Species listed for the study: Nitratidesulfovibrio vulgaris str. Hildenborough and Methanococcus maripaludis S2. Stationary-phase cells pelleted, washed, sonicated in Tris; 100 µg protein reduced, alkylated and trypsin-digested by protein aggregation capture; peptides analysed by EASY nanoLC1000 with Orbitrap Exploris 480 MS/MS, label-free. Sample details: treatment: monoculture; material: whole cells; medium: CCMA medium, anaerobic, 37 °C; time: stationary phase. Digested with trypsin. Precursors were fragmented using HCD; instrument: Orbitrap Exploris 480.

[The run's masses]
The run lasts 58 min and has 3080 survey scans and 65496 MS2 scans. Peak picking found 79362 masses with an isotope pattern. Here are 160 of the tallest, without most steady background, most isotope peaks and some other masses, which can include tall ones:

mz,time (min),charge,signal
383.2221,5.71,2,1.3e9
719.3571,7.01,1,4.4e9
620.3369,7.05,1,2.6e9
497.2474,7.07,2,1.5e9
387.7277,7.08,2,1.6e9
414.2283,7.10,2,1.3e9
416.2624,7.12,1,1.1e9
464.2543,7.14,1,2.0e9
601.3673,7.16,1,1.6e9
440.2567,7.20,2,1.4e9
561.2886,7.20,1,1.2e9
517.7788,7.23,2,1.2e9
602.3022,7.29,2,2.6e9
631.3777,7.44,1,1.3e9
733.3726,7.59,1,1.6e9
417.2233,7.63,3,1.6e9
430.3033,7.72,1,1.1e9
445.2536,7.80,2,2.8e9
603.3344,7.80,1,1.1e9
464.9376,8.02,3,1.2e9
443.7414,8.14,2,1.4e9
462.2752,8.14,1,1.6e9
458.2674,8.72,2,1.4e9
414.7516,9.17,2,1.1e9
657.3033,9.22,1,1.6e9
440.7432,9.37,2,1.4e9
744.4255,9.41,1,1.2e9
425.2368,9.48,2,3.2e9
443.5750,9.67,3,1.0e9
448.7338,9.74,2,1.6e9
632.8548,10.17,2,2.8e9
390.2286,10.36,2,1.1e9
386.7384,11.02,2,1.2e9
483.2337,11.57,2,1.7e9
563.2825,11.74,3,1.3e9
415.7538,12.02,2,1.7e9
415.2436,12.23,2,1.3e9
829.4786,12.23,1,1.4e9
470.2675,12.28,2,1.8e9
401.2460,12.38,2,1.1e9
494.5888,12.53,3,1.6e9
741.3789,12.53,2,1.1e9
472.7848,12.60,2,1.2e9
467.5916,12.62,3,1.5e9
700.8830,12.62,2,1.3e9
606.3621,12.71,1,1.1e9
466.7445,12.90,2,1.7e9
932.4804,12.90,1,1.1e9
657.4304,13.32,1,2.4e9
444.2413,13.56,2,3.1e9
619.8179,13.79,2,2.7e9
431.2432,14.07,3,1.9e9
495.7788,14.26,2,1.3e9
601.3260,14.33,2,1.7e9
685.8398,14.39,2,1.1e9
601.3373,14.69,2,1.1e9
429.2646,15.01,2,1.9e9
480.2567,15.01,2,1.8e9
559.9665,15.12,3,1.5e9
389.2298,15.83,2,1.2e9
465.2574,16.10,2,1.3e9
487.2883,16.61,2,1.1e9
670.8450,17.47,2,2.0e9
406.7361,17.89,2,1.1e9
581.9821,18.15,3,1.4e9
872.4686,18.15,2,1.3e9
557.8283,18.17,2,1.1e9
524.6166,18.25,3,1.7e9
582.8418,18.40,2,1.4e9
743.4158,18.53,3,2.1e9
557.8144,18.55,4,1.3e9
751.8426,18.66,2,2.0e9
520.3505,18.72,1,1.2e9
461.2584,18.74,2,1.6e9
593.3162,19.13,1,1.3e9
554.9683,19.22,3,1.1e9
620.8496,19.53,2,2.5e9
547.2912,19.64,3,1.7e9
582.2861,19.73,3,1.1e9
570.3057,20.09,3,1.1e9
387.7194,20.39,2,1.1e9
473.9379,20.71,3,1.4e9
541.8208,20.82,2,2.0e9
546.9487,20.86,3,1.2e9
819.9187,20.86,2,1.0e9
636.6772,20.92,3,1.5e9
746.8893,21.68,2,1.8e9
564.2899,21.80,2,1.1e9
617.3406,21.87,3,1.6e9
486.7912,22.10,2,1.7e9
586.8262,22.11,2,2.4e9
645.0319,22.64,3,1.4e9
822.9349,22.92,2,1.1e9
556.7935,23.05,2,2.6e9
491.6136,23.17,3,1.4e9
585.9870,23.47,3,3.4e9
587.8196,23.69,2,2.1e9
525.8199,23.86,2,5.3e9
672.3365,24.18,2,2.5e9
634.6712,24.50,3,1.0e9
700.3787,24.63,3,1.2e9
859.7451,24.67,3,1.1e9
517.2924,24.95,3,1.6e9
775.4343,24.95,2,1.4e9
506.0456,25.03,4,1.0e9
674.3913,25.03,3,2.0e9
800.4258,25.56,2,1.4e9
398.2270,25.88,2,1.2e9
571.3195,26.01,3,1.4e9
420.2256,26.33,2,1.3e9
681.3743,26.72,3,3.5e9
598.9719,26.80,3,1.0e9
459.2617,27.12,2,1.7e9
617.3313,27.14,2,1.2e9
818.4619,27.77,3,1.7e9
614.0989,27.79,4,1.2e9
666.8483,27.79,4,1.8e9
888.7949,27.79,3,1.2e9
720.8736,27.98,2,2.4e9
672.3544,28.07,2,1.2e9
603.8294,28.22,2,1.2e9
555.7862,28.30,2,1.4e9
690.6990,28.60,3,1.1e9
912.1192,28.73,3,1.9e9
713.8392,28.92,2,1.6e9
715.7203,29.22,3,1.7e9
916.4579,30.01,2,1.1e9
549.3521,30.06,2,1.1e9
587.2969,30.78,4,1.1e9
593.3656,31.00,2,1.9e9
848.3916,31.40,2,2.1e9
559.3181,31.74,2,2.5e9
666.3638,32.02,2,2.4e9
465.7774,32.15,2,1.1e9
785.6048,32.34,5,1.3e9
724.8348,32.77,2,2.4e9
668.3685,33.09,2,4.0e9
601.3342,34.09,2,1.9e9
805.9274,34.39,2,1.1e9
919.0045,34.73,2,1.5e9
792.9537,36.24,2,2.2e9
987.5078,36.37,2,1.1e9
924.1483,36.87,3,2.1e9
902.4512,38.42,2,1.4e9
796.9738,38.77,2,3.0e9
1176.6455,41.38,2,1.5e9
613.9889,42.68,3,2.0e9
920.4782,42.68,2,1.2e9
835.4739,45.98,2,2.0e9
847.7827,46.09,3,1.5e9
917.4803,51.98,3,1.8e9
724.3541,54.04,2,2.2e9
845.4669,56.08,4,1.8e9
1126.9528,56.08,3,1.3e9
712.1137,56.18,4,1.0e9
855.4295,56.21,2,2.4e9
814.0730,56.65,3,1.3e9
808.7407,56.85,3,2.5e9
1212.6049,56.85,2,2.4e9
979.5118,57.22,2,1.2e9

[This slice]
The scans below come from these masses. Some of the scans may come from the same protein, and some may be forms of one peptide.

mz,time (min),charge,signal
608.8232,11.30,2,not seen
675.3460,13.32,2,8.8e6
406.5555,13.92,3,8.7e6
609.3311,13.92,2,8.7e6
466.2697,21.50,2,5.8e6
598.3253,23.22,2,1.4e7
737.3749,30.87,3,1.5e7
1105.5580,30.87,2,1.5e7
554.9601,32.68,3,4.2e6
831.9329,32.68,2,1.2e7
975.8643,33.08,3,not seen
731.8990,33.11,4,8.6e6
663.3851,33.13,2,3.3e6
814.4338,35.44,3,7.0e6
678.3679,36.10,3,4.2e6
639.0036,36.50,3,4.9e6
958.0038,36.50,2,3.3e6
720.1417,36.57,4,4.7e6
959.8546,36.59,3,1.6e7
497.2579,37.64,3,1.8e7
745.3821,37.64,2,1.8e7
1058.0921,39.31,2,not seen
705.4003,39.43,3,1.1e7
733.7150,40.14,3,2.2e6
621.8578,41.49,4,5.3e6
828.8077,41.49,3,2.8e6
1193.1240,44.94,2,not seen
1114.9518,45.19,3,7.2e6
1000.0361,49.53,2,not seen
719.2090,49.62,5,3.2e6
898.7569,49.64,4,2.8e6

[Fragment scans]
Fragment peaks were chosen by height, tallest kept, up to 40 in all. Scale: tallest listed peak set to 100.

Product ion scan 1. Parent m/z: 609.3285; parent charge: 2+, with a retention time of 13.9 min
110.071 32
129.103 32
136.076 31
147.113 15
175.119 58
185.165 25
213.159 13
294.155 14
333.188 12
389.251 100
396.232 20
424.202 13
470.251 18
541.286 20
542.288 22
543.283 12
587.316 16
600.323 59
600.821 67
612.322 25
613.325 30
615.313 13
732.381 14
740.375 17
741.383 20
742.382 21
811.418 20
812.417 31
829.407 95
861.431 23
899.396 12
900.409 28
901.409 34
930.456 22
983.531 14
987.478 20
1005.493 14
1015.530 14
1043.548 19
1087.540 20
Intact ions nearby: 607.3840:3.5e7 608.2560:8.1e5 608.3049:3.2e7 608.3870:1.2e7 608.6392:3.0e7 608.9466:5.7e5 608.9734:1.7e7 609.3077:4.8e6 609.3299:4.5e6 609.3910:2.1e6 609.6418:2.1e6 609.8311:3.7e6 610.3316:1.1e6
Possible sequences: {"ISREEVDTLR": 0.99}
Source protein: Ribonuclease P protein component 2 (rnp2, P60780)
Fragment ions: y1 175.12; y3 389.25; y6 732.38; y7 861.43; b5 615.31; b7 829.41; b8 930.46; b9 1043.55; y9-NH3 1087.54; a5 587.32; p-H2O++ 600.32; p-NH3++ 600.82

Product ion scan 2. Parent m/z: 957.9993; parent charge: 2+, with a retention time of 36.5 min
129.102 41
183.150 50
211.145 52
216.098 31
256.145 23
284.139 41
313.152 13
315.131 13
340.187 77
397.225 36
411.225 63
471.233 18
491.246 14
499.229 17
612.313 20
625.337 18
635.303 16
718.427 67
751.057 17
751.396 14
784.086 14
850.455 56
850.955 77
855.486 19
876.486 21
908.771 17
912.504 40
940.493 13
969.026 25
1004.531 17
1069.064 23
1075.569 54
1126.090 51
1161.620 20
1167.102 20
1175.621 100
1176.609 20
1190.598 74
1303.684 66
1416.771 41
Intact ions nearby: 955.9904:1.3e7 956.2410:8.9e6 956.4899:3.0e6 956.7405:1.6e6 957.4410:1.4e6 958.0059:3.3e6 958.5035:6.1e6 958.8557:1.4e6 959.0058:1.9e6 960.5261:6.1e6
Possible sequences: {"TNPWLIDYGHPYGILR": 0.99}
Source protein: Ribonuclease P protein component 2 (rnp2, P60780)
Fragment ions: y6 718.43; y7 855.49; y8 912.50; y9 1075.57; y10 1190.60; y11 1303.68; y12 1416.77; y14++ 850.46; b2 216.10; b3 313.15; b4 499.23; b5 612.31; a4 471.23; int. PWL 397.23; int. PWLID 625.34; y14++ isotope 850.96

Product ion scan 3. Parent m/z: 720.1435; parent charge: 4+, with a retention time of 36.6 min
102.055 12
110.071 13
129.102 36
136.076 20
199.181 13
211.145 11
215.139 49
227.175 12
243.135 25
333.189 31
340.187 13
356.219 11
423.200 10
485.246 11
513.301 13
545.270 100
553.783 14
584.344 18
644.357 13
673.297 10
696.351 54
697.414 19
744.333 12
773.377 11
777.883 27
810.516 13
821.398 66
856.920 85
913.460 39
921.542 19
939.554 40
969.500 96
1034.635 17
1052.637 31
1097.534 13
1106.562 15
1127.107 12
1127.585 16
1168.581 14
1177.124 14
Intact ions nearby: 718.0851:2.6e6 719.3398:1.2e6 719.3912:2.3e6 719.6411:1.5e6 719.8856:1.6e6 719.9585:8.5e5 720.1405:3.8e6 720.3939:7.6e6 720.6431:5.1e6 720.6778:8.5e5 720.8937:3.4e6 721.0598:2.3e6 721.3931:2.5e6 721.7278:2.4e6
Possible sequences: {"EILLAKDGVILASYGVEHPVLDPDTGR": 0.99}
Source protein: DNA-directed RNA polymerase subunit Rpo11 (rpo11, Q6M0K9)
Fragment ions: y3 333.19; y5 545.27; y7 773.38; y9 969.50; y10 1106.56; y10++ 553.78; y13++ 696.35; y14++ 777.88; y15++ 821.40; y16++ 856.92; y17++ 913.46; b2 243.14; b3 356.22; b9 939.55; b10 1052.64; b9-H2O 921.54; b10-H2O 1034.64; a1 102.06; a2 215.14; int. IL-CO 199.18; int. IL 227.18; int. GVEH 423.20; imm. H 110.07; imm. Y 136.08

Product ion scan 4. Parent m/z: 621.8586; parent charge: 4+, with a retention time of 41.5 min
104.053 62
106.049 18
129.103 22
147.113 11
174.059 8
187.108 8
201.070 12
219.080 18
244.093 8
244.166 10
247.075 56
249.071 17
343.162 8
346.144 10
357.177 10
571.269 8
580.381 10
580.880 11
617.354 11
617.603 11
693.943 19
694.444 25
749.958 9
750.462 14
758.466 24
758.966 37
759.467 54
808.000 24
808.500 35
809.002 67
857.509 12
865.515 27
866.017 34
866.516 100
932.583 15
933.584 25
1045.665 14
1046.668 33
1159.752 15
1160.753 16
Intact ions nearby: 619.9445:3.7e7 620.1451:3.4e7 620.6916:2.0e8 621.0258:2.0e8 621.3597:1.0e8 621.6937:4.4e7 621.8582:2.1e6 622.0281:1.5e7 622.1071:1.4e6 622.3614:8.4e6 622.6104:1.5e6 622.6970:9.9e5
Possible sequences: {"ELKELKEELGNIFDVEKIIPK": 0.60, "anything else": 0.40}
Source protein: Conserved hypothetical Archael protein (MMP0055, Q6M162), if the peptide is right
Fragment ions: y1 147.11; y2 244.17; y1-H2O 129.10; p-H2O++++ 617.35; p-NH3++++ 617.60

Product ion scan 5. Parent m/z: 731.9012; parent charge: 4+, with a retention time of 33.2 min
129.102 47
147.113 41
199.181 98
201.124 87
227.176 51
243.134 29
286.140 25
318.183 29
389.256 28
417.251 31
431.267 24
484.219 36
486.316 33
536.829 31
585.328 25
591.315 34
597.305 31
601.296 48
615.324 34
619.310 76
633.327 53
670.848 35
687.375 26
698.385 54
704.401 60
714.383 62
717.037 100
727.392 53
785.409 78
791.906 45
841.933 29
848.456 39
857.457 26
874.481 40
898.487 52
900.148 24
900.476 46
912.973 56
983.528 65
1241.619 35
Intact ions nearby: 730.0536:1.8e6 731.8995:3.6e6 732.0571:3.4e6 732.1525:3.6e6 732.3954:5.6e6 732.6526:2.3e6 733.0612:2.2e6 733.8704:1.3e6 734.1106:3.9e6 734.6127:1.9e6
Possible sequences: {"IIEKNKNFIELELVNDDHSLSNLVK": 0.90}
Source protein: DNA-directed RNA polymerase subunit Rpo11 (rpo11, Q6M0K9)
Fragment ions: y1 147.11; y11 1241.62; y12++ 670.85; y13++ 727.39; y14++ 791.91; y15++ 848.46; y16++ 912.97; y23+++ 900.15; b2 227.18; y1-H2O 129.10; a2 199.18; y23+++ isotope 900.48

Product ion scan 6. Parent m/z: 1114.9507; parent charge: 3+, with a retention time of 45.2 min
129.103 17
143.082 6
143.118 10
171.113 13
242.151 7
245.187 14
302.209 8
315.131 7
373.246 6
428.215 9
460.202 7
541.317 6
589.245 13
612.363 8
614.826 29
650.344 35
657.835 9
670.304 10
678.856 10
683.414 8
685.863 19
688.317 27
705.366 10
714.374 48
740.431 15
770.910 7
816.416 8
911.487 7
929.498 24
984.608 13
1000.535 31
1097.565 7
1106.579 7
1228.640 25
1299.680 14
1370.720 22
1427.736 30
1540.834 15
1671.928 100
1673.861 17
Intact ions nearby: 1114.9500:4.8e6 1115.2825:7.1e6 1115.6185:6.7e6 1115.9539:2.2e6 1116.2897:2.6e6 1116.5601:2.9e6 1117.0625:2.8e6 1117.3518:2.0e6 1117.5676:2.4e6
Possible sequences: unassigned

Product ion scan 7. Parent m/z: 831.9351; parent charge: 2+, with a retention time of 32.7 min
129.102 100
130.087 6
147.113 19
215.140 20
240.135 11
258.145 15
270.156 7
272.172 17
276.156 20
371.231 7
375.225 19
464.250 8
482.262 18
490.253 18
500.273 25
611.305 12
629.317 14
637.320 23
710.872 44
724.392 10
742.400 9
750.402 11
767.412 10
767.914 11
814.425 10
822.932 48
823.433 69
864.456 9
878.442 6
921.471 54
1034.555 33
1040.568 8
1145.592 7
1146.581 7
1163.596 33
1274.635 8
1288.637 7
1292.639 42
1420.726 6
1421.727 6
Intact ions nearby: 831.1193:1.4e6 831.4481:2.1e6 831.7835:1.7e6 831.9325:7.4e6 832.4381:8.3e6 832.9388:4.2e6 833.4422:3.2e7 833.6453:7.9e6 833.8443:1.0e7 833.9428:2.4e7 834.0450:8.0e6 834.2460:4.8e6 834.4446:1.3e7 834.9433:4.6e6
Possible sequences: {"ELKEELGNIFDVEK": 0.99}
Source protein: Conserved hypothetical Archael protein (MMP0055, Q6M162)
Fragment ions: y1 147.11; y2 276.16; y3 375.23; y4 490.25; y5 637.32; y6 750.40; y7 864.46; y8 921.47; y9 1034.56; y10 1163.60; y11 1292.64; y12 1420.73; y12++ 710.87; y13++ 767.41; b3 371.23; b4 500.27; b5 629.32; b6 742.40; b11 1288.64; y1-H2O 129.10; y1-NH3 130.09; y2-H2O 258.15; y10-H2O 1145.59; y10-NH3 1146.58; y11-H2O 1274.64; b4-H2O 482.26; b5-H2O 611.31; b6-H2O 724.39; a2 215.14; p-H2O++ 822.93; y13++ isotope 767.91; p-H2O++ isotope 823.43; y12 isotope 1421.73

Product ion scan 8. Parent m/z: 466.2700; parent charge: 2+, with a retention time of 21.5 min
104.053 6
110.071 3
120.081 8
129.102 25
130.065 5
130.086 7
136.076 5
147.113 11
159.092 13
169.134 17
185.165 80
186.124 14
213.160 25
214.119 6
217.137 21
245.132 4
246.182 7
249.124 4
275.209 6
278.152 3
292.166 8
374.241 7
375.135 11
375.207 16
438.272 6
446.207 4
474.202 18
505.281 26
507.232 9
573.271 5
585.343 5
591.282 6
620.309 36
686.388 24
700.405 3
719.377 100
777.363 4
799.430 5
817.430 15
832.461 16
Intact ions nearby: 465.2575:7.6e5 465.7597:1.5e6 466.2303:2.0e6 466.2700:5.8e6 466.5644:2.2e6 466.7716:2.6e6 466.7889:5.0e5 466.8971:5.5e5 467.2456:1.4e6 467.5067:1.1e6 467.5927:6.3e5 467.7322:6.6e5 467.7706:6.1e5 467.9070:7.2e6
Possible sequences: {"VIVDMGAVK": 0.99}
Source protein: Conserved hypothetical Archael protein (MMP0055, Q6M162)
Fragment ions: y1 147.11; y2 246.18; y4 374.24; y5 505.28; y6 620.31; y7 719.38; y8 832.46; b2 213.16; y1-H2O 129.10; y1-NH3 130.09; a2 185.17; int. DMGA 375.14; imm. M 104.05

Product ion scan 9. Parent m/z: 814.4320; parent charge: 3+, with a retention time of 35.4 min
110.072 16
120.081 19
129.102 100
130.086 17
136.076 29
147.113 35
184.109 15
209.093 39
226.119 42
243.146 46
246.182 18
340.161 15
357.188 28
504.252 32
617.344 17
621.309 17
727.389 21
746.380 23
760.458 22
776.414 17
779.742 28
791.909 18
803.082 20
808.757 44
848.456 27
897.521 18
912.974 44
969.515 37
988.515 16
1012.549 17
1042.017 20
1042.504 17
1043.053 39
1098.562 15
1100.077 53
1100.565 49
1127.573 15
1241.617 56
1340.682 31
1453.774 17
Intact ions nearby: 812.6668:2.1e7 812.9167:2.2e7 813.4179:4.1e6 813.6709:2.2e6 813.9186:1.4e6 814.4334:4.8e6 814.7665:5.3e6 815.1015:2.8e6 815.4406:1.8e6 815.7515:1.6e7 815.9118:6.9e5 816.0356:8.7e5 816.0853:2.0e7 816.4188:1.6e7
Compared with scan 5, the neutral mass is about 483.30 Da lighter. Shared peaks include that scan's y1, y11, y13++, y14++, y15++ and y16++.
Possible sequences: {"NKNFIELELVNDDHSLSNLVK": 0.99}
Source protein: DNA-directed RNA polymerase subunit Rpo11 (rpo11, Q6M0K9)
Fragment ions: y1 147.11; y2 246.18; y7 760.46; y8 897.52; y9 1012.55; y10 1127.57; y11 1241.62; y11++ 621.31; y12 1340.68; y13 1453.77; y13++ 727.39; y14++ 791.91; y15++ 848.46; y16++ 912.97; y17++ 969.52; y18++ 1043.05; y19++ 1100.08; y20+++ 776.41; b2 243.15; b3 357.19; b4 504.25; b5 617.34; b6 746.38; b8 988.52; b18++ 1042.02; b19++ 1098.56; y1-H2O 129.10; y1-NH3 130.09; b2-NH3 226.12; b3-NH3 340.16; p-NH3+++ 808.76; imm. H 110.07; imm. F 120.08

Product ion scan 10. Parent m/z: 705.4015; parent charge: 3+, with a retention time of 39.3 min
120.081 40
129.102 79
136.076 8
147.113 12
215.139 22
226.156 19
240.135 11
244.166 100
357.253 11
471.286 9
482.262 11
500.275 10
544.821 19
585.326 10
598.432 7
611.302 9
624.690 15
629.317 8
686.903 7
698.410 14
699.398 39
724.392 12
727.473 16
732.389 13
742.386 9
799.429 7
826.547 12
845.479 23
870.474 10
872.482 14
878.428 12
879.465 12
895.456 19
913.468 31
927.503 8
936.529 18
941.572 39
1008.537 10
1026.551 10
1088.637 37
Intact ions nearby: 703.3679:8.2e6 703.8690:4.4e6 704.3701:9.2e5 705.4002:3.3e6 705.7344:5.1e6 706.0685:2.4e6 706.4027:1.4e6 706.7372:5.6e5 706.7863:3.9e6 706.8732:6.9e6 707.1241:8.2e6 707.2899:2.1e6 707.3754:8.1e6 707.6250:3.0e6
Compared with scan 7, this peptide measures about 451.33 Da heavier. Shared peaks include that scan's b4, b5 and y1. Shifted by that mass, divided by the ion's charge: scan 7's y2 to 727.47 (y6 here), y3 to 826.55 (y7 here), y4 to 941.57 (y8 here), y5 to 1088.64 (y9 here), y12++ to 936.53 (y16++ here).
Possible sequences: {"ELKEELGNIFDVEKIIPK": 0.99}
Source protein: Conserved hypothetical Archael protein (MMP0055, Q6M162)
Fragment ions: y1 147.11; y2 244.17; y3 357.25; y5 598.43; y6 727.47; y7 826.55; y8 941.57; y8++ 471.29; y9 1088.64; y9++ 544.82; y12++ 686.90; y15++ 872.48; y16++ 936.53; y16+++ 624.69; b4 500.28; b5 629.32; b7 799.43; b8 913.47; b9 1026.55; b15++ 879.47; y1-H2O 129.10; y2-H2O 226.16; b4-H2O 482.26; b5-H2O 611.30; b6-H2O 724.39; b8-H2O 895.46; b9-H2O 1008.54; b15-H2O++ 870.47; b16-NH3++ 927.50; a2 215.14; p-H2O+++ 699.40; imm. F 120.08

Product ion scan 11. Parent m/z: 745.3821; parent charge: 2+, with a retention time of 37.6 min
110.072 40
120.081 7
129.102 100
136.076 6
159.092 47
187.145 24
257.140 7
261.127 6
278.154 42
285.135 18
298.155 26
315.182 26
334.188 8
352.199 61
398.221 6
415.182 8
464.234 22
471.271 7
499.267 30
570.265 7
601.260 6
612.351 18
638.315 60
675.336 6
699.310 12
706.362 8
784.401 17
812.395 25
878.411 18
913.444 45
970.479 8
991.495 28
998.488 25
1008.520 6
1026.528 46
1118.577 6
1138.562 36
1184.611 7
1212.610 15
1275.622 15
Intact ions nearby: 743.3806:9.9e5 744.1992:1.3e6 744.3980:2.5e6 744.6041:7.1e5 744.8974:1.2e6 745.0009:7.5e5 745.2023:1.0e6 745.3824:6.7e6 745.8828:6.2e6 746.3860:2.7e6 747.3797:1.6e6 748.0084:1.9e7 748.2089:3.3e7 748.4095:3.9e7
Possible sequences: {"TIHFIGDEIWKM": 0.99}
Source protein: Conserved hypothetical Archael protein (MMP0055, Q6M162)
Fragment ions: y2 278.15; y3 464.23; y5 706.36; y7 878.41; y8 991.50; y9 1138.56; y10 1275.62; y10++ 638.32; b3 352.20; b4 499.27; b5 612.35; b7 784.40; b8 913.44; b9 1026.53; b10 1212.61; y2-NH3 261.13; b3-H2O 334.19; b9-H2O 1008.52; a2 187.15; a4 471.27; a10 1184.61; int. HF-CO 257.14; int. HF 285.14; int. WK 315.18; int. IHF 398.22; int. IGDE 415.18; imm. H 110.07; imm. F 120.08; imm. W 159.09

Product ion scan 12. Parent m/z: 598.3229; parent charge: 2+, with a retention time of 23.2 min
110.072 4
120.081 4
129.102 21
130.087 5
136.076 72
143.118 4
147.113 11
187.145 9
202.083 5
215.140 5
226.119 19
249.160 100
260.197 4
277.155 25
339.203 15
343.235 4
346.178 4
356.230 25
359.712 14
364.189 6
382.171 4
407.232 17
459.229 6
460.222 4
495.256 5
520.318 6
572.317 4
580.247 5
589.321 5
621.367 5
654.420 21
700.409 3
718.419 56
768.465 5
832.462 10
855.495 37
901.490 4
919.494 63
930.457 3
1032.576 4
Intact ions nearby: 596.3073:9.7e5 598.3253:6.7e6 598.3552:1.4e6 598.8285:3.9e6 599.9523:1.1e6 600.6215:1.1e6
Possible sequences: {"YISNPTIM[+15.9949]LK": 0.99}
Source protein: DNA-directed RNA polymerase subunit Rpo11 (rpo11, Q6M0K9)
Fragment ions: y1 147.11; y2 260.20; y3 407.23; y4 520.32; y5 621.37; y6 718.42; y6++ 359.71; y7 832.46; y8 919.49; y9 1032.58; b2 277.16; b3 364.19; y1-H2O 129.10; y1-NH3 130.09; y3-CH4SO 343.24; y6-CH4SO 654.42; y6-H2O 700.41; y7-CH4SO 768.47; y8-CH4SO 855.50; y8-H2O 901.49; b3-H2O 346.18; b4-H2O 460.22; a2 249.16; p-H2O++ 589.32; int. TI-CO 187.15; int. SN 202.08; int. TI 215.14; int. PTIM[+15.9949] 459.23; int. PTIM[+15.9949]L 572.32; imm. Y 136.08

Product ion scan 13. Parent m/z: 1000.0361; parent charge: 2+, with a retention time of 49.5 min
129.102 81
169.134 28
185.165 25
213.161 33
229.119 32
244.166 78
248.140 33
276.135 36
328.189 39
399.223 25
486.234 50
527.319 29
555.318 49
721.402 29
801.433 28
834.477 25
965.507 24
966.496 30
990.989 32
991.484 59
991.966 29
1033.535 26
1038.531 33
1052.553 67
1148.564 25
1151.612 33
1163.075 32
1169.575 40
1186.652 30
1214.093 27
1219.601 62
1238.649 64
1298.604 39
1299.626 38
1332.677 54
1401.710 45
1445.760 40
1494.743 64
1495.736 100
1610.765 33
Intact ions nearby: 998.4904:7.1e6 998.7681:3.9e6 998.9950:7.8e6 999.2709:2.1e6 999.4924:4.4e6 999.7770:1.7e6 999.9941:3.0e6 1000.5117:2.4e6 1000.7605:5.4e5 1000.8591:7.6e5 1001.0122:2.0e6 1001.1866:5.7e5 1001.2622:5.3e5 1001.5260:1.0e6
Possible sequences: none found
Several fragments fit a peptide of similar m/z: LDVAAEYSVSMLSTAMALK [z=2] - b2 229.12; b3 328.19; b4 399.22; y8 834.48; y10 1052.55; y11 1151.61; y12 1238.65; y13 1401.71

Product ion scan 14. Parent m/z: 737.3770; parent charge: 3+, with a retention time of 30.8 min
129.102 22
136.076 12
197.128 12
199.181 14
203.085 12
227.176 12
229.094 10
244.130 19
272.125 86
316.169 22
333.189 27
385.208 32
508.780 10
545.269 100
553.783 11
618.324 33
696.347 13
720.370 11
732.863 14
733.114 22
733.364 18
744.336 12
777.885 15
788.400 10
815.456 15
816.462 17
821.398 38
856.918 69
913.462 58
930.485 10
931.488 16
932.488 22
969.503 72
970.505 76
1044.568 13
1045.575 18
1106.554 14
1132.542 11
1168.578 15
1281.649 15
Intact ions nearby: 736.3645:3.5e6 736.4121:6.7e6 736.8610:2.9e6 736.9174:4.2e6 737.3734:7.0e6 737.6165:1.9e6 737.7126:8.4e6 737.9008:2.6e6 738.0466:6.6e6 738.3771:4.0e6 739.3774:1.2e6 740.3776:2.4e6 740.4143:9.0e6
Compared with scan 3, the neutral mass is about 667.44 Da lighter. Recurring here: that scan's y9, y10, y10++, y13++, y14++, y15++, y16++ and y17++. Shifted by that mass: that scan's b9 to 272.13 (b3 here), b10 to 385.21 (b4 here).
Possible sequences: {"DGVILASYGVEHPVLDPDTGR": 0.99}
Source protein: DNA-directed RNA polymerase subunit Rpo11 (rpo11, Q6M0K9)
Fragment ions: y3 333.19; y5 545.27; y9 969.50; y10 1106.55; y10++ 553.78; y13++ 696.35; y14++ 777.89; y15++ 821.40; y16++ 856.92; y17++ 913.46; b3 272.13; b4 385.21; a3 244.13; int. PV 197.13; int. IL-CO 199.18; int. IL 227.18; imm. Y 136.08; y9 isotope 970.51

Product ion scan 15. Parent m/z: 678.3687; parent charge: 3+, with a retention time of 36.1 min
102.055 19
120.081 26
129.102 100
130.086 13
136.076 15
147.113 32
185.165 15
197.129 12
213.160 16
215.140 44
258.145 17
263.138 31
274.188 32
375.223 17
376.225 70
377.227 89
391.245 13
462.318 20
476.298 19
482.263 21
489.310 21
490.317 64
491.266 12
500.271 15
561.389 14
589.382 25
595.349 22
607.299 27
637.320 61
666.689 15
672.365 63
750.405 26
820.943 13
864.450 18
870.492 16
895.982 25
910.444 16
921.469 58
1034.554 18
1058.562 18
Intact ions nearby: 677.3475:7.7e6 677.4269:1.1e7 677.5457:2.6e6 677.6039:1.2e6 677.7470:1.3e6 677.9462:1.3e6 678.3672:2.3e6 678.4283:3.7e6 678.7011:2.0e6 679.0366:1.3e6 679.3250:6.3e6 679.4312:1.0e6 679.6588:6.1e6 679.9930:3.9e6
Compared with scan 7, the neutral mass is about 370.23 Da heavier. Shared peaks include that scan's b4, y1, y3, y5, y6, y7, y8 and y9. Shifted by that mass, divided by the ion's charge: that scan's y12++ to 895.98 (y15++ here).
Possible sequences: {"ELKELKEELGNIFDVEK": 0.99}
Source protein: Conserved hypothetical Archael protein (MMP0055, Q6M162)
Fragment ions: y1 147.11; y3 375.22; y5 637.32; y6 750.41; y7 864.45; y8 921.47; y9 1034.55; y15++ 895.98; b4 500.27; b7 870.49; y1-H2O 129.10; y1-NH3 130.09; y2-H2O 258.15; b4-H2O 482.26; b5-H2O 595.35; b8-H2O++ 491.27; a1 102.06; a2 215.14; p-H2O+++ 672.37; imm. F 120.08

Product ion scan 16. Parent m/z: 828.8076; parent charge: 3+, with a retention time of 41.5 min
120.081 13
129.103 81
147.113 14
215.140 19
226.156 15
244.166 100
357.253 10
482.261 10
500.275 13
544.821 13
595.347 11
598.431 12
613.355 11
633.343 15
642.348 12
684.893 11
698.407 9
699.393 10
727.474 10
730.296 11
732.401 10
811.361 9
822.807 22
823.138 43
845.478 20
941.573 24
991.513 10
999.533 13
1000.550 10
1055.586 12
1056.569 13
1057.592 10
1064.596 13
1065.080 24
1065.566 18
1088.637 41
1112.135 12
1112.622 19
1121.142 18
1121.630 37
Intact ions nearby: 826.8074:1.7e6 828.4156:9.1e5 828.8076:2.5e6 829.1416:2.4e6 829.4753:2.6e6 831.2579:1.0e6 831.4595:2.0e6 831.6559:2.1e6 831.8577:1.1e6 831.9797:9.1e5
Against scan 10, the neutral mass is about 370.22 Da heavier. Recurring here: scan 10's y1, y2, y3, y5, y6, y8, y9 and y9++. Moved by the same mass, divided by the ion's charge: scan 10's b5 to 999.53 (b8 here), b15++ to 1064.60 (b18++ here), y15++ to 1057.59 (y18++ here), y16++ to 1121.63 (y19++ here).
Possible sequences: {"ELKELKEELGNIFDVEKIIPK": 0.99}
Source protein: Conserved hypothetical Archael protein (MMP0055, Q6M162)
Fragment ions: y1 147.11; y2 244.17; y3 357.25; y5 598.43; y6 727.47; y8 941.57; y9 1088.64; y9++ 544.82; y18++ 1057.59; y19++ 1121.63; b4 500.28; b5 613.36; b8 999.53; b9 1112.62; b11++ 642.35; b18++ 1064.60; b19++ 1121.14; y1-H2O 129.10; y2-H2O 226.16; b4-H2O 482.26; b5-H2O 595.35; b11-H2O++ 633.34; b18-H2O++ 1055.59; b19-H2O++ 1112.14; a2 215.14; p-H2O+++ 822.81; p-NH3+++ 823.14; imm. F 120.08

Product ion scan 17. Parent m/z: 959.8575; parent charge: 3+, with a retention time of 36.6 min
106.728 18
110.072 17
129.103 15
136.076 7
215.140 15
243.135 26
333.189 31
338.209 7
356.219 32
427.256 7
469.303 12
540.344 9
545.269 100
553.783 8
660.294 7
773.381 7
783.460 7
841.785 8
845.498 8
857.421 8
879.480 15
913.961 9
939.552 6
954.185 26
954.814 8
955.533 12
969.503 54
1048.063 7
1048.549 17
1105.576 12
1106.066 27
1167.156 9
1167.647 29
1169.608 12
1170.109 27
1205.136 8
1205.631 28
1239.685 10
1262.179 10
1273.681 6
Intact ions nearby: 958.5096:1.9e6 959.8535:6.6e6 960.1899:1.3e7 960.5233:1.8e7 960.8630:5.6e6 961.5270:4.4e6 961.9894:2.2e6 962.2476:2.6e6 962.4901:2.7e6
The same neutral mass as scan 3, at another charge and at about the same time. Recurring here: that scan's b2, b3, b9, y3, y5, y7, y9 and y10++.
Possible sequences: {"EILLAKDGVILASYGVEHPVLDPDTGR": 0.99}
Source protein: DNA-directed RNA polymerase subunit Rpo11 (rpo11, Q6M0K9)
Fragment ions: y3 333.19; y5 545.27; y6 660.29; y7 773.38; y9 969.50; y10++ 553.78; y22++ 1169.61; y23++ 1205.14; b2 243.14; b3 356.22; b4 469.30; b5 540.34; b7 783.46; b9 939.55; b22++ 1167.16; b3-H2O 338.21; a2 215.14; p-NH3+++ 954.19; imm. H 110.07; imm. Y 136.08; y22++ isotope 1170.11

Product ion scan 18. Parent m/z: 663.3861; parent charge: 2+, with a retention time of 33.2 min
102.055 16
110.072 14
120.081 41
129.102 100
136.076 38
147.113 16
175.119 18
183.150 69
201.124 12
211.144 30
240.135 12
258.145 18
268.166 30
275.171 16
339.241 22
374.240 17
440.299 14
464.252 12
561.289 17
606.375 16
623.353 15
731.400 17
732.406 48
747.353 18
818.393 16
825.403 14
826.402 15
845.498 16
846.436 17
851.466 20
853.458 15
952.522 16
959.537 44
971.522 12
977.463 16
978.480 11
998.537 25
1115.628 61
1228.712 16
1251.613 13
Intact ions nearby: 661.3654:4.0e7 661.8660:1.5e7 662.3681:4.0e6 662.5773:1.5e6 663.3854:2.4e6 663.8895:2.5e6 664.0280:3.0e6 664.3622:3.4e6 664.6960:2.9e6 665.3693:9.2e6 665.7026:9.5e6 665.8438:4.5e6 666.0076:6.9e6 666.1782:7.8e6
Possible sequences: unknown

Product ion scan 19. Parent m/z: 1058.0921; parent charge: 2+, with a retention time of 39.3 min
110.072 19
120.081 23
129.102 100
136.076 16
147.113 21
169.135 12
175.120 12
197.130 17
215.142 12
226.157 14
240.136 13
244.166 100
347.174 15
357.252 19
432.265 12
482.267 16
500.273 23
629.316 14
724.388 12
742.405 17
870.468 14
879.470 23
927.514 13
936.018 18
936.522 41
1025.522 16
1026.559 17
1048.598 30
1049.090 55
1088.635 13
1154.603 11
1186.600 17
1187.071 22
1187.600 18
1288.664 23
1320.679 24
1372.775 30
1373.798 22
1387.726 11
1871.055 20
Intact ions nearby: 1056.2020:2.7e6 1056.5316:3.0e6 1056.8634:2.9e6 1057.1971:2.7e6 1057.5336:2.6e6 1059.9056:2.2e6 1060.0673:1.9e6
Possible sequences: {"ELKEELGNIFDVEKIIPK selected as M+1": 0.99}
Source protein: Conserved hypothetical Archael protein (MMP0055, Q6M162)
Fragment ions: y1 147.11; y2 244.17; y3 357.25; y9 1088.64; y12 1372.78; y16++ 936.52; b4 500.27; b5 629.32; b6 742.41; b9 1026.56; b11 1288.66; b12 1387.73; b15++ 879.47; b16++ 936.02; y1-H2O 129.10; y2-H2O 226.16; b4-H2O 482.27; b6-H2O 724.39; b15-H2O++ 870.47; b16-NH3++ 927.51; a2 215.14; p-H2O++ 1048.60; p-NH3++ 1049.09; imm. F 120.08

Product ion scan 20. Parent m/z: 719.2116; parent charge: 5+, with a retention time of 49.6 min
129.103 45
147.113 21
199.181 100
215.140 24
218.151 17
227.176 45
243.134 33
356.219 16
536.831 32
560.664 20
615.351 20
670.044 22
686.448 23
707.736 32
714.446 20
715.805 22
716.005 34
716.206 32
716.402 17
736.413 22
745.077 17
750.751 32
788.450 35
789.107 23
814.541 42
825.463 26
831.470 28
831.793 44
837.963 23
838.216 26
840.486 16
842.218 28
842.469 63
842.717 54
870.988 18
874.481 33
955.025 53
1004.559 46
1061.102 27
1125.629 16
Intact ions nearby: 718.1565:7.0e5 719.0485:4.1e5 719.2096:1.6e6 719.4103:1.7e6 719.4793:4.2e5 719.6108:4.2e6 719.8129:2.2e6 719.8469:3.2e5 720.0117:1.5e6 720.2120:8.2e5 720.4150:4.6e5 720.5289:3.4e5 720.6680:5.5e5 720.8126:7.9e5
Against scan 5, the neutral mass is about 667.45 Da heavier. Recurring here: scan 5's b2 and y1. Moved by the same mass, divided by the ion's charge: that scan's y12++ to 1004.56 (y18++ here), y13++ to 1061.10 (y19++ here), y14++ to 1125.63 (y20++ here).
Possible sequences: {"IIEKNKNFIELELVNDDHSLSNLVKEILLAK": 0.99}
Source protein: DNA-directed RNA polymerase subunit Rpo11 (rpo11, Q6M0K9)
Fragment ions: y1 147.11; y2 218.15; y6 686.45; y7 814.54; y13++ 714.45; y15+++ 560.66; y17++ 955.03; y18++ 1004.56; y18+++ 670.04; y19++ 1061.10; y19+++ 707.74; y20++ 1125.63; y20+++ 750.75; y21+++ 788.45; b2 227.18; b3 356.22; b10++ 615.35; b12++ 736.41; y1-H2O 129.10; a2 199.18; p-NH3^5 715.81; int. IE-CO 215.14; int. IE 243.13; p-NH3^5 isotope 716.01; p-NH3^5 2nd isotope 716.21; p-NH3^5 3rd isotope 716.40

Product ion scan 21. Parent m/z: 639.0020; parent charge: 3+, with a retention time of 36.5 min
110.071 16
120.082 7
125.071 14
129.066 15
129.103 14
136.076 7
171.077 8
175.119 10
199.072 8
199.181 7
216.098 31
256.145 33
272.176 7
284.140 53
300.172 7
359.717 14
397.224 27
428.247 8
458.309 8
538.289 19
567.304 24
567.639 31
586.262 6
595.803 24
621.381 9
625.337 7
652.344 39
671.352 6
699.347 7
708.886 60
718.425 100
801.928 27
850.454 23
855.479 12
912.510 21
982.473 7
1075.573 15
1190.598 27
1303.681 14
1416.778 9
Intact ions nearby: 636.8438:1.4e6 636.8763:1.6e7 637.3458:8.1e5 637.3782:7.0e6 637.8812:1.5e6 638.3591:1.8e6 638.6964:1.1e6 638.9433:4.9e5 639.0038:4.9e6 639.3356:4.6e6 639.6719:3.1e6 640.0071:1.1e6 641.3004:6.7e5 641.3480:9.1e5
Same neutral mass as scan 2, in a different charge state and at about the same time. The peaks in common include that scan's y6, y7, y8, y9, y10, y11, y12 and y14++.
Possible sequences: {"TNPWLIDYGHPYGILR": 0.99}
Source protein: Ribonuclease P protein component 2 (rnp2, P60780)
Fragment ions: y1 175.12; y4 458.31; y6 718.43; y6++ 359.72; y7 855.48; y7++ 428.25; y8 912.51; y9 1075.57; y9++ 538.29; y10 1190.60; y10++ 595.80; y11 1303.68; y11++ 652.34; y12 1416.78; y12++ 708.89; y13++ 801.93; y14++ 850.45; y14+++ 567.30; b2 216.10; b2-NH3 199.07; int. PW-CO 256.15; int. WL-CO 272.18; int. PW 284.14; int. WL 300.17; int. PWL 397.22; int. PWLID 625.34; imm. H 110.07; imm. Y 136.08; y14+++ isotope 567.64

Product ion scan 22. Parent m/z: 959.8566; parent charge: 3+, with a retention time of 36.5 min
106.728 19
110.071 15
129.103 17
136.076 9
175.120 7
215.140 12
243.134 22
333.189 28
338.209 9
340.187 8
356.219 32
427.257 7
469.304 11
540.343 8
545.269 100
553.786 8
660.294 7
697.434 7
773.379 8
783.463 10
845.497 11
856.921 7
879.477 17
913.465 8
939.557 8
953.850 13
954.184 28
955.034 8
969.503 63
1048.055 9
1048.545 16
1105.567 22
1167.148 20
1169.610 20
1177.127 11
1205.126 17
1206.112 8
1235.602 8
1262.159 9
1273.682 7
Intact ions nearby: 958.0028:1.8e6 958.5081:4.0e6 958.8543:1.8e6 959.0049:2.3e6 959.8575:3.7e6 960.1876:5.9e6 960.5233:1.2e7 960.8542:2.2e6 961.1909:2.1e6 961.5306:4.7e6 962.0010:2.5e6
The same precursor as scan 17 and at about the same time. Recurring here: that scan's y3, y5, y6, y7, y9, y10++, y22++ and y23++.
Possible sequences: {"EILLAKDGVILASYGVEHPVLDPDTGR": 0.99}
Source protein: DNA-directed RNA polymerase subunit Rpo11 (rpo11, Q6M0K9)
Fragment ions: y1 175.12; y3 333.19; y5 545.27; y6 660.29; y7 773.38; y9 969.50; y10++ 553.79; y11 1235.60; y16++ 856.92; y17++ 913.47; y20++ 1048.06; y21++ 1105.57; y22++ 1169.61; y23++ 1205.13; b2 243.13; b3 356.22; b4 469.30; b5 540.34; b7 783.46; b9 939.56; b18++ 955.03; b22++ 1167.15; b3-H2O 338.21; a2 215.14; p-H2O+++ 953.85; p-NH3+++ 954.18; imm. H 110.07; imm. Y 136.08

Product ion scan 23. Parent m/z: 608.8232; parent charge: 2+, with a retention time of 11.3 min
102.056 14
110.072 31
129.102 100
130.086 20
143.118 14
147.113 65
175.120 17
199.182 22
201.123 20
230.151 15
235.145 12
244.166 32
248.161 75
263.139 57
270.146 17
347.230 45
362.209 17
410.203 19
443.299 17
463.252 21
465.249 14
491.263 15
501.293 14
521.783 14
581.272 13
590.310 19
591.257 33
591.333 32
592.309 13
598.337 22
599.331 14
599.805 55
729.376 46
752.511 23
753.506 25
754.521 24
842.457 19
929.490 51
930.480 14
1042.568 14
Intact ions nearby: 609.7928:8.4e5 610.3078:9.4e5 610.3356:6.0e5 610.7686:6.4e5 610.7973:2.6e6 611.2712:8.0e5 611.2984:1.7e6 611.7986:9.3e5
Possible sequences: {"SSLSLMGEHKK": 0.98}
Source protein: Ribonuclease P protein component 2 (rnp2, P60780)
Fragment ions: y1 147.11; y5 598.34; y6 729.38; y7 842.46; y8 929.49; y8++ 465.25; y9 1042.57; y9++ 521.78; y1-H2O 129.10; y1-NH3 130.09; b3-H2O 270.15; imm. E 102.06; imm. H 110.07

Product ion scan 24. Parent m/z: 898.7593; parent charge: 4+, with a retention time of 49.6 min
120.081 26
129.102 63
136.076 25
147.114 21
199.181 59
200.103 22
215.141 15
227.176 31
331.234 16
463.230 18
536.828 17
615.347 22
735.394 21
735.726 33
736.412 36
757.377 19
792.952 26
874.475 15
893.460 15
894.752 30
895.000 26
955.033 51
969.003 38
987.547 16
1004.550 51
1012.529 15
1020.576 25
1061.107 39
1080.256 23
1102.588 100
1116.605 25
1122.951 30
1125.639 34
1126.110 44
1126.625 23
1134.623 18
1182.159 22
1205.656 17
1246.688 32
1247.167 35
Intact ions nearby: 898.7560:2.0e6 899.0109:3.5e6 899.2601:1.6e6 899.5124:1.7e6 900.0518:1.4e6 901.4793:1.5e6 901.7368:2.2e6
The same neutral mass as scan 20, in a different charge state and at about the same time. Shared peaks include that scan's b2, b10++, b12++, y1, y17++, y18++, y19++ and y20++.
Possible sequences: {"IIEKNKNFIELELVNDDHSLSNLVKEILLAK": 0.90}
Source protein: DNA-directed RNA polymerase subunit Rpo11 (rpo11, Q6M0K9)
Fragment ions: y1 147.11; y3 331.23; y17++ 955.03; y18++ 1004.55; y19++ 1061.11; y20++ 1125.64; y21++ 1182.16; y22++ 1246.69; b2 227.18; b8 987.55; b10++ 615.35; b12++ 736.41; b13++ 792.95; b26+++ 1012.53; y1-H2O 129.10; y20-H2O++ 1116.61; a2 199.18; imm. F 120.08

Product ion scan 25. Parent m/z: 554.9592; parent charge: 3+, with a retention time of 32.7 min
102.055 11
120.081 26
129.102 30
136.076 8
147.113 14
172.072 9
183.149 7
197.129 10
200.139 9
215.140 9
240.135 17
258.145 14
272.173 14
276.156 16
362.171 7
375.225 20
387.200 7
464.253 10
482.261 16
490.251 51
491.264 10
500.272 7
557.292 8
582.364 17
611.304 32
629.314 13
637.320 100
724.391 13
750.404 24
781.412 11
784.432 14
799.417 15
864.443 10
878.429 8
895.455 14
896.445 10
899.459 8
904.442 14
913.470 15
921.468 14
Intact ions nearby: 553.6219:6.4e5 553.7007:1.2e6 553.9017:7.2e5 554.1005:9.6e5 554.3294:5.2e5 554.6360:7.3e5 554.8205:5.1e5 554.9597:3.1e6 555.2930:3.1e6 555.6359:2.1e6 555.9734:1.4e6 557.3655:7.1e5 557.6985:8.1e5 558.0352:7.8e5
The same neutral mass as scan 7, in a different charge state and at about the same time. Shared peaks include that scan's y1, y2, y3, y4, y5, y6, y7 and y8.
Possible sequences: {"ELKEELGNIFDVEK": 0.99}
Source protein: Conserved hypothetical Archael protein (MMP0055, Q6M162)
Fragment ions: y1 147.11; y2 276.16; y3 375.23; y4 490.25; y5 637.32; y6 750.40; y7 864.44; y8 921.47; b4 500.27; b5 629.31; b7 799.42; b8 913.47; y1-H2O 129.10; y2-H2O 258.15; y8-NH3 904.44; b4-H2O 482.26; b5-H2O 611.30; b6-H2O 724.39; b7-H2O 781.41; b8-H2O 895.46; b8-NH3 896.45; a1 102.06; a2 215.14; int. GN 172.07; int. FDV 362.17; imm. F 120.08

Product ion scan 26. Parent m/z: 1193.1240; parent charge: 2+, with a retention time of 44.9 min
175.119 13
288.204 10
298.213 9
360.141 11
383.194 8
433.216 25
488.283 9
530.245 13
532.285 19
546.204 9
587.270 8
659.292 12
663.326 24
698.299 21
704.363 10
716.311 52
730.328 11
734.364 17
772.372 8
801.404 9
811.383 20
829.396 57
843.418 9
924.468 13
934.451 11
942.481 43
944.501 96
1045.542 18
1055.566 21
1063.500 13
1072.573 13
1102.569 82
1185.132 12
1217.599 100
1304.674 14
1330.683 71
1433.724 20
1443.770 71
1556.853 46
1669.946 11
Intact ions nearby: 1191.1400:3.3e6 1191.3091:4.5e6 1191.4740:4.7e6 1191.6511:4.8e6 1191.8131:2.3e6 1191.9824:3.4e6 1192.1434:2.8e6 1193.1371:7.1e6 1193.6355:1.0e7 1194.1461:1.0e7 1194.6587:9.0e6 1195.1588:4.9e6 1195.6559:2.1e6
Possible sequences: {"AVTEEGEIILLDGTPLAMVNSGR": 0.99}
Source protein: Conserved hypothetical Archael protein (MMP0055, Q6M162)
Fragment ions: y1 175.12; y4 433.22; y5 532.29; y6 663.33; y7 734.36; y9 944.50; y10 1045.54; y11 1102.57; y12 1217.60; y13 1330.68; y14 1443.77; y15 1556.85; y16 1669.95; b5 530.25; b6 587.27; b7 716.31; b8 829.40; b9 942.48; b10 1055.57; b4-H2O 383.19; b7-H2O 698.30; b8-H2O 811.38; b9-H2O 924.47; a8 801.40; int. TEE 360.14

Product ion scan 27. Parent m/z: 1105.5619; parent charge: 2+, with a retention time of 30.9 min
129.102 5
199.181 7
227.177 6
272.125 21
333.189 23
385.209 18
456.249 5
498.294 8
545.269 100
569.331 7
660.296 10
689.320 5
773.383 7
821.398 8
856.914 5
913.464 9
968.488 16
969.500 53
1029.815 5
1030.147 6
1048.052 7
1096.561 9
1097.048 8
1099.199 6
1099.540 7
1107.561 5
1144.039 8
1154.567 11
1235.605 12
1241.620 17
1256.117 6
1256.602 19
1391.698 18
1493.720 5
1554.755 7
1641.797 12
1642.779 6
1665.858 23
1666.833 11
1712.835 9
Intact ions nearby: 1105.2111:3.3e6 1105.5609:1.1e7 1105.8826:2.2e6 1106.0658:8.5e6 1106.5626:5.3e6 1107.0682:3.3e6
The same neutral mass as scan 14, in a different charge state and at about the same time. The peaks in common include that scan's b3, b4, y3, y5, y9, y15++, y16++ and y17++.
Possible sequences: {"DGVILASYGVEHPVLDPDTGR": 0.99}
Source protein: DNA-directed RNA polymerase subunit Rpo11 (rpo11, Q6M0K9)
Fragment ions: y3 333.19; y5 545.27; y6 660.30; y7 773.38; y9 969.50; y11 1235.61; y13 1391.70; y14 1554.76; y15 1641.80; y15++ 821.40; y16 1712.84; y16++ 856.91; y17++ 913.46; y20++ 1048.05; b3 272.13; b4 385.21; b5 498.29; b6 569.33; b12 1241.62; b16 1665.86; p-H2O++ 1096.56; p-NH3++ 1097.05; int. IL-CO 199.18; int. IL 227.18

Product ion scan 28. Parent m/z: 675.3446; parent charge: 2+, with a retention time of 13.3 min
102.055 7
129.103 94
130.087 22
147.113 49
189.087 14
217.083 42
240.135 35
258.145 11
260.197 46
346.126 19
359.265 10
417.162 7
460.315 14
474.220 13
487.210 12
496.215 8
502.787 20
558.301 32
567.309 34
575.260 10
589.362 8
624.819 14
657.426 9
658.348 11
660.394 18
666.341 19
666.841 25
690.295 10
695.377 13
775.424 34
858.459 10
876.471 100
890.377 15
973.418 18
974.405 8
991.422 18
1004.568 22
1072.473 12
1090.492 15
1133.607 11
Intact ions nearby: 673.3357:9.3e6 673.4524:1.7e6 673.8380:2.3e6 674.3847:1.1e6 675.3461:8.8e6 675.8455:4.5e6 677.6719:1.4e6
Possible sequences: {"TDEKTDAETVLK": 0.99}
Source protein: DNA-directed RNA polymerase subunit Rpo11 (rpo11, Q6M0K9)
Fragment ions: y1 147.11; y2 260.20; y3 359.27; y4 460.32; y5 589.36; y6 660.39; y7 775.42; y8 876.47; y9 1004.57; y9++ 502.79; y10 1133.61; y10++ 567.31; y11++ 624.82; b2 217.08; b3 346.13; b4 474.22; b6 690.30; b8 890.38; b9 991.42; b9++ 496.22; b10 1090.49; y1-H2O 129.10; y1-NH3 130.09; y8-H2O 858.46; y10-H2O++ 558.30; b9-H2O 973.42; b9-NH3 974.41; b9-H2O++ 487.21; b10-H2O 1072.47; a2 189.09; p-H2O++ 666.34; int. EK-H2O 240.14; int. EK 258.15; int. TDAE 417.16; imm. E 102.06; p-H2O++ isotope 666.84

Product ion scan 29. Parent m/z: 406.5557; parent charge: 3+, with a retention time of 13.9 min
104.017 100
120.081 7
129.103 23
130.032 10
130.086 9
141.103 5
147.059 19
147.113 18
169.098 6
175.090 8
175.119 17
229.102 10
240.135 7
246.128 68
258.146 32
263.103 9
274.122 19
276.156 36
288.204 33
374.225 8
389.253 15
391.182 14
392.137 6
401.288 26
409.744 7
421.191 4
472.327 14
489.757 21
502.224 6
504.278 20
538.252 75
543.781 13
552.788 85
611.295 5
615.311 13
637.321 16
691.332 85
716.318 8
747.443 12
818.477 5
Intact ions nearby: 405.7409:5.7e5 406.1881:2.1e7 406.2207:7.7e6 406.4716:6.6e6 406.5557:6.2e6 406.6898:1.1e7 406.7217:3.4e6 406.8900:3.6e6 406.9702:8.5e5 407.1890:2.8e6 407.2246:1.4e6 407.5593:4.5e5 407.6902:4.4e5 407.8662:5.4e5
The same neutral mass as scan 1, at another charge and at about the same time. The peaks in common include scan 1's b5, y1 and y3.
Possible sequences: {"ISREEVDTLR": 0.99}
Source protein: Ribonuclease P protein component 2 (rnp2, P60780)
Fragment ions: y1 175.12; y2 288.20; y3 389.25; y4 504.28; y9++ 552.79; b5 615.31; y9-H2O++ 543.78; int. SREE 502.22

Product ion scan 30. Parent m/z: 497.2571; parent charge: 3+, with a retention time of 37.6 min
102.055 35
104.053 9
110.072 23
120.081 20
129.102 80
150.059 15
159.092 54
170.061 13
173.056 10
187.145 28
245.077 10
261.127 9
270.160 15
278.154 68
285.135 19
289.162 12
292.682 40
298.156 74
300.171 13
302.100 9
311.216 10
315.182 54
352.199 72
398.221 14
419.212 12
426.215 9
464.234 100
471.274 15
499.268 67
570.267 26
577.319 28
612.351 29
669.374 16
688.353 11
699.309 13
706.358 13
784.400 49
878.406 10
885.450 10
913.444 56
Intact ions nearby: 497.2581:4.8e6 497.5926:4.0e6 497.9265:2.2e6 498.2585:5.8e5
The same neutral mass as scan 11, in a different charge state and at about the same time. Recurring here: scan 11's b4, b5, b7, b8, y2, y3, y5 and y7.
Possible sequences: {"TIHFIGDEIWKM": 0.99}
Source protein: Conserved hypothetical Archael protein (MMP0055, Q6M162)
Fragment ions: y1 150.06; y2 278.15; y3 464.23; y4 577.32; y4++ 289.16; y5 706.36; y7 878.41; b3 352.20; b4 499.27; b5 612.35; b6 669.37; b7 784.40; b8 913.44; y2-NH3 261.13; y5-H2O 688.35; a2 187.15; a4 471.27; a8 885.45; int. GD 173.06; int. DE 245.08; int. HF 285.14; int. IW 300.17; int. GDE 302.10; int. WK 315.18; int. IHF 398.22; imm. E 102.06; imm. M 104.05; imm. H 110.07; imm. F 120.08; imm. W 159.09

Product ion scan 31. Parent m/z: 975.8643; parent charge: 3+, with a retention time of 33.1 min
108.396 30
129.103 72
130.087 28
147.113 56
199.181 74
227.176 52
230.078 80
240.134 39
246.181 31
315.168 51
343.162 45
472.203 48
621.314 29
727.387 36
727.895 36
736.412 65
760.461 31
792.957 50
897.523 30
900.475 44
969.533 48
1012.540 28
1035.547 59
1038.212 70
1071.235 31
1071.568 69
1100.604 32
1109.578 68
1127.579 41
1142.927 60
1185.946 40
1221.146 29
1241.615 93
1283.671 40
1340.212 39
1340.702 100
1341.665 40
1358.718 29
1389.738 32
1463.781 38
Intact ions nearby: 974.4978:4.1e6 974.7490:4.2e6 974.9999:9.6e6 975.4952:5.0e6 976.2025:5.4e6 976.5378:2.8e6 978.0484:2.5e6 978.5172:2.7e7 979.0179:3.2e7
Possible sequences: {"IIEKNKNFIELELVNDDHSLSNLVK selected as M+1": 0.99}
Source protein: DNA-directed RNA polymerase subunit Rpo11 (rpo11, Q6M0K9)
Fragment ions: y1 147.11; y2 246.18; y7 760.46; y8 897.52; y9 1012.54; y10 1127.58; y11 1241.62; y11++ 621.31; y12 1340.70; y13++ 727.39; y21++ 1221.15; b2 227.18; b12++ 736.41; b13++ 792.96; b22++ 1283.67; b23++ 1340.21; b24++ 1389.74; y1-H2O 129.10; y1-NH3 130.09; y10-H2O 1109.58; b12-NH3++ 727.90; a2 199.18; p-H2O+++ 969.53; int. ND 230.08; int. LSN 315.17

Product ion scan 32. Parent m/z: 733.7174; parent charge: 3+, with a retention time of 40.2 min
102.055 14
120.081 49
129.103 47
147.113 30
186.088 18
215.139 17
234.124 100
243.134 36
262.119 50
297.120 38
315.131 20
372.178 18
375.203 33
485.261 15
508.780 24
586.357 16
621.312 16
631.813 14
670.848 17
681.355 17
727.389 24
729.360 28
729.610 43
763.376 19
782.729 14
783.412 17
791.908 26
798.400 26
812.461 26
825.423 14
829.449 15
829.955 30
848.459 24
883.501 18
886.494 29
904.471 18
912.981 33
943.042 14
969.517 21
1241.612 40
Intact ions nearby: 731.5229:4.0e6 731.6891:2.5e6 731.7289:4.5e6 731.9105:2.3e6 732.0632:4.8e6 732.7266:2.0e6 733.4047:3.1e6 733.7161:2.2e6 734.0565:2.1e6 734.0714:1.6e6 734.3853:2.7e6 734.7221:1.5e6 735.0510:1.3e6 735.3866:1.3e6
Relative to scan 9, this peptide measures about 242.14 Da lighter. The peaks in common include scan 9's y1, y11, y11++, y13++, y14++, y15++, y16++ and y17++. Moved by the same mass: that scan's b5 to 375.20 (b3 here).
Possible sequences: {"NFIELELVNDDHSLSNLVK": 0.90}
Source protein: DNA-directed RNA polymerase subunit Rpo11 (rpo11, Q6M0K9)
Fragment ions: y1 147.11; y11 1241.61; y11++ 621.31; y12++ 670.85; y13++ 727.39; y14++ 791.91; y15++ 848.46; y16++ 912.98; y17++ 969.52; b2 262.12; b3 375.20; y1-H2O 129.10; a2 234.12; int. IE-CO 215.14; int. IE 243.13; int. ELE 372.18; int. IELE 485.26; imm. E 102.06; imm. F 120.08

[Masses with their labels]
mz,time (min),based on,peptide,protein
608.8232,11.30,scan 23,SSLSLMGEHKK,rnp2
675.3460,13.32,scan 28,TDEKTDAETVLK,rpo11
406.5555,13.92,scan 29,ISREEVDTLR,rnp2
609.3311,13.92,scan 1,ISREEVDTLR,rnp2
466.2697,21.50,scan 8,VIVDMGAVK,Conserved hypothetical Archael protein (Q6M162)
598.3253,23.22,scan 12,YISNPTIM[+15.9949]LK,rpo11
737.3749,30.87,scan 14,DGVILASYGVEHPVLDPDTGR,rpo11
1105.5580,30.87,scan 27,DGVILASYGVEHPVLDPDTGR,rpo11
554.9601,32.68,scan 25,ELKEELGNIFDVEK,Conserved hypothetical Archael protein (Q6M162)
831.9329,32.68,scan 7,ELKEELGNIFDVEK,Conserved hypothetical Archael protein (Q6M162)
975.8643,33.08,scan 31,IIEKNKNFIELELVNDDHSLSNLVK selected as M+1,rpo11
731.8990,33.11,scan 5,IIEKNKNFIELELVNDDHSLSNLVK,rpo11
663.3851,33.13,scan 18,not assigned,-
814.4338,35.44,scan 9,NKNFIELELVNDDHSLSNLVK,rpo11
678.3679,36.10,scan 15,ELKELKEELGNIFDVEK,Conserved hypothetical Archael protein (Q6M162)
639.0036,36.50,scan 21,TNPWLIDYGHPYGILR,rnp2
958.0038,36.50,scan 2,TNPWLIDYGHPYGILR,rnp2
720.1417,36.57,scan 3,EILLAKDGVILASYGVEHPVLDPDTGR,rpo11
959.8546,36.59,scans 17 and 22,EILLAKDGVILASYGVEHPVLDPDTGR,rpo11
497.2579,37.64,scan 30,TIHFIGDEIWKM,Conserved hypothetical Archael protein (Q6M162)
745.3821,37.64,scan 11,TIHFIGDEIWKM,Conserved hypothetical Archael protein (Q6M162)
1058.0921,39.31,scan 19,ELKEELGNIFDVEKIIPK selected as M+1,Conserved hypothetical Archael protein (Q6M162)
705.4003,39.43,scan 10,ELKEELGNIFDVEKIIPK,Conserved hypothetical Archael protein (Q6M162)
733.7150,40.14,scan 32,NFIELELVNDDHSLSNLVK,rpo11
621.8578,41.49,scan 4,ELKELKEELGNIFDVEKIIPK (uncertain),"Conserved hypothetical Archael protein (Q6M162), if the peptide is right"
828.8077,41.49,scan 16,ELKELKEELGNIFDVEKIIPK,Conserved hypothetical Archael protein (Q6M162)
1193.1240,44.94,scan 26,AVTEEGEIILLDGTPLAMVNSGR,Conserved hypothetical Archael protein (Q6M162)
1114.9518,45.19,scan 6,not assigned,-
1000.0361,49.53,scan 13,not assigned,-
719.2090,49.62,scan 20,IIEKNKNFIELELVNDDHSLSNLVKEILLAK,rpo11
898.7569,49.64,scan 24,IIEKNKNFIELELVNDDHSLSNLVKEILLAK,rpo11

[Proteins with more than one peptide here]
- Scans 1, 2, 21, 23 and 29: 3 peptides of Ribonuclease P protein component 2 (rnp2, P60780). These scans cover residues 51-87 of its 130 residues.
- Scans 3, 5, 9, 12, 14, 17, 20, 22, 24, 27, 28, 31 and 32: 8 peptides of DNA-directed RNA polymerase subunit Rpo11 (rpo11, Q6M0K9). These scans cover residues 6-79 of its 96 residues.
- Scans 7, 8, 10, 11, 15, 16, 19, 25, 26 and 30: 7 peptides of Conserved hypothetical Archael protein (MMP0055, Q6M162). These scans cover residues 13-33, 40-62, 80-88 and 148-159 of its 159 residues. Scan 4 may belong here too.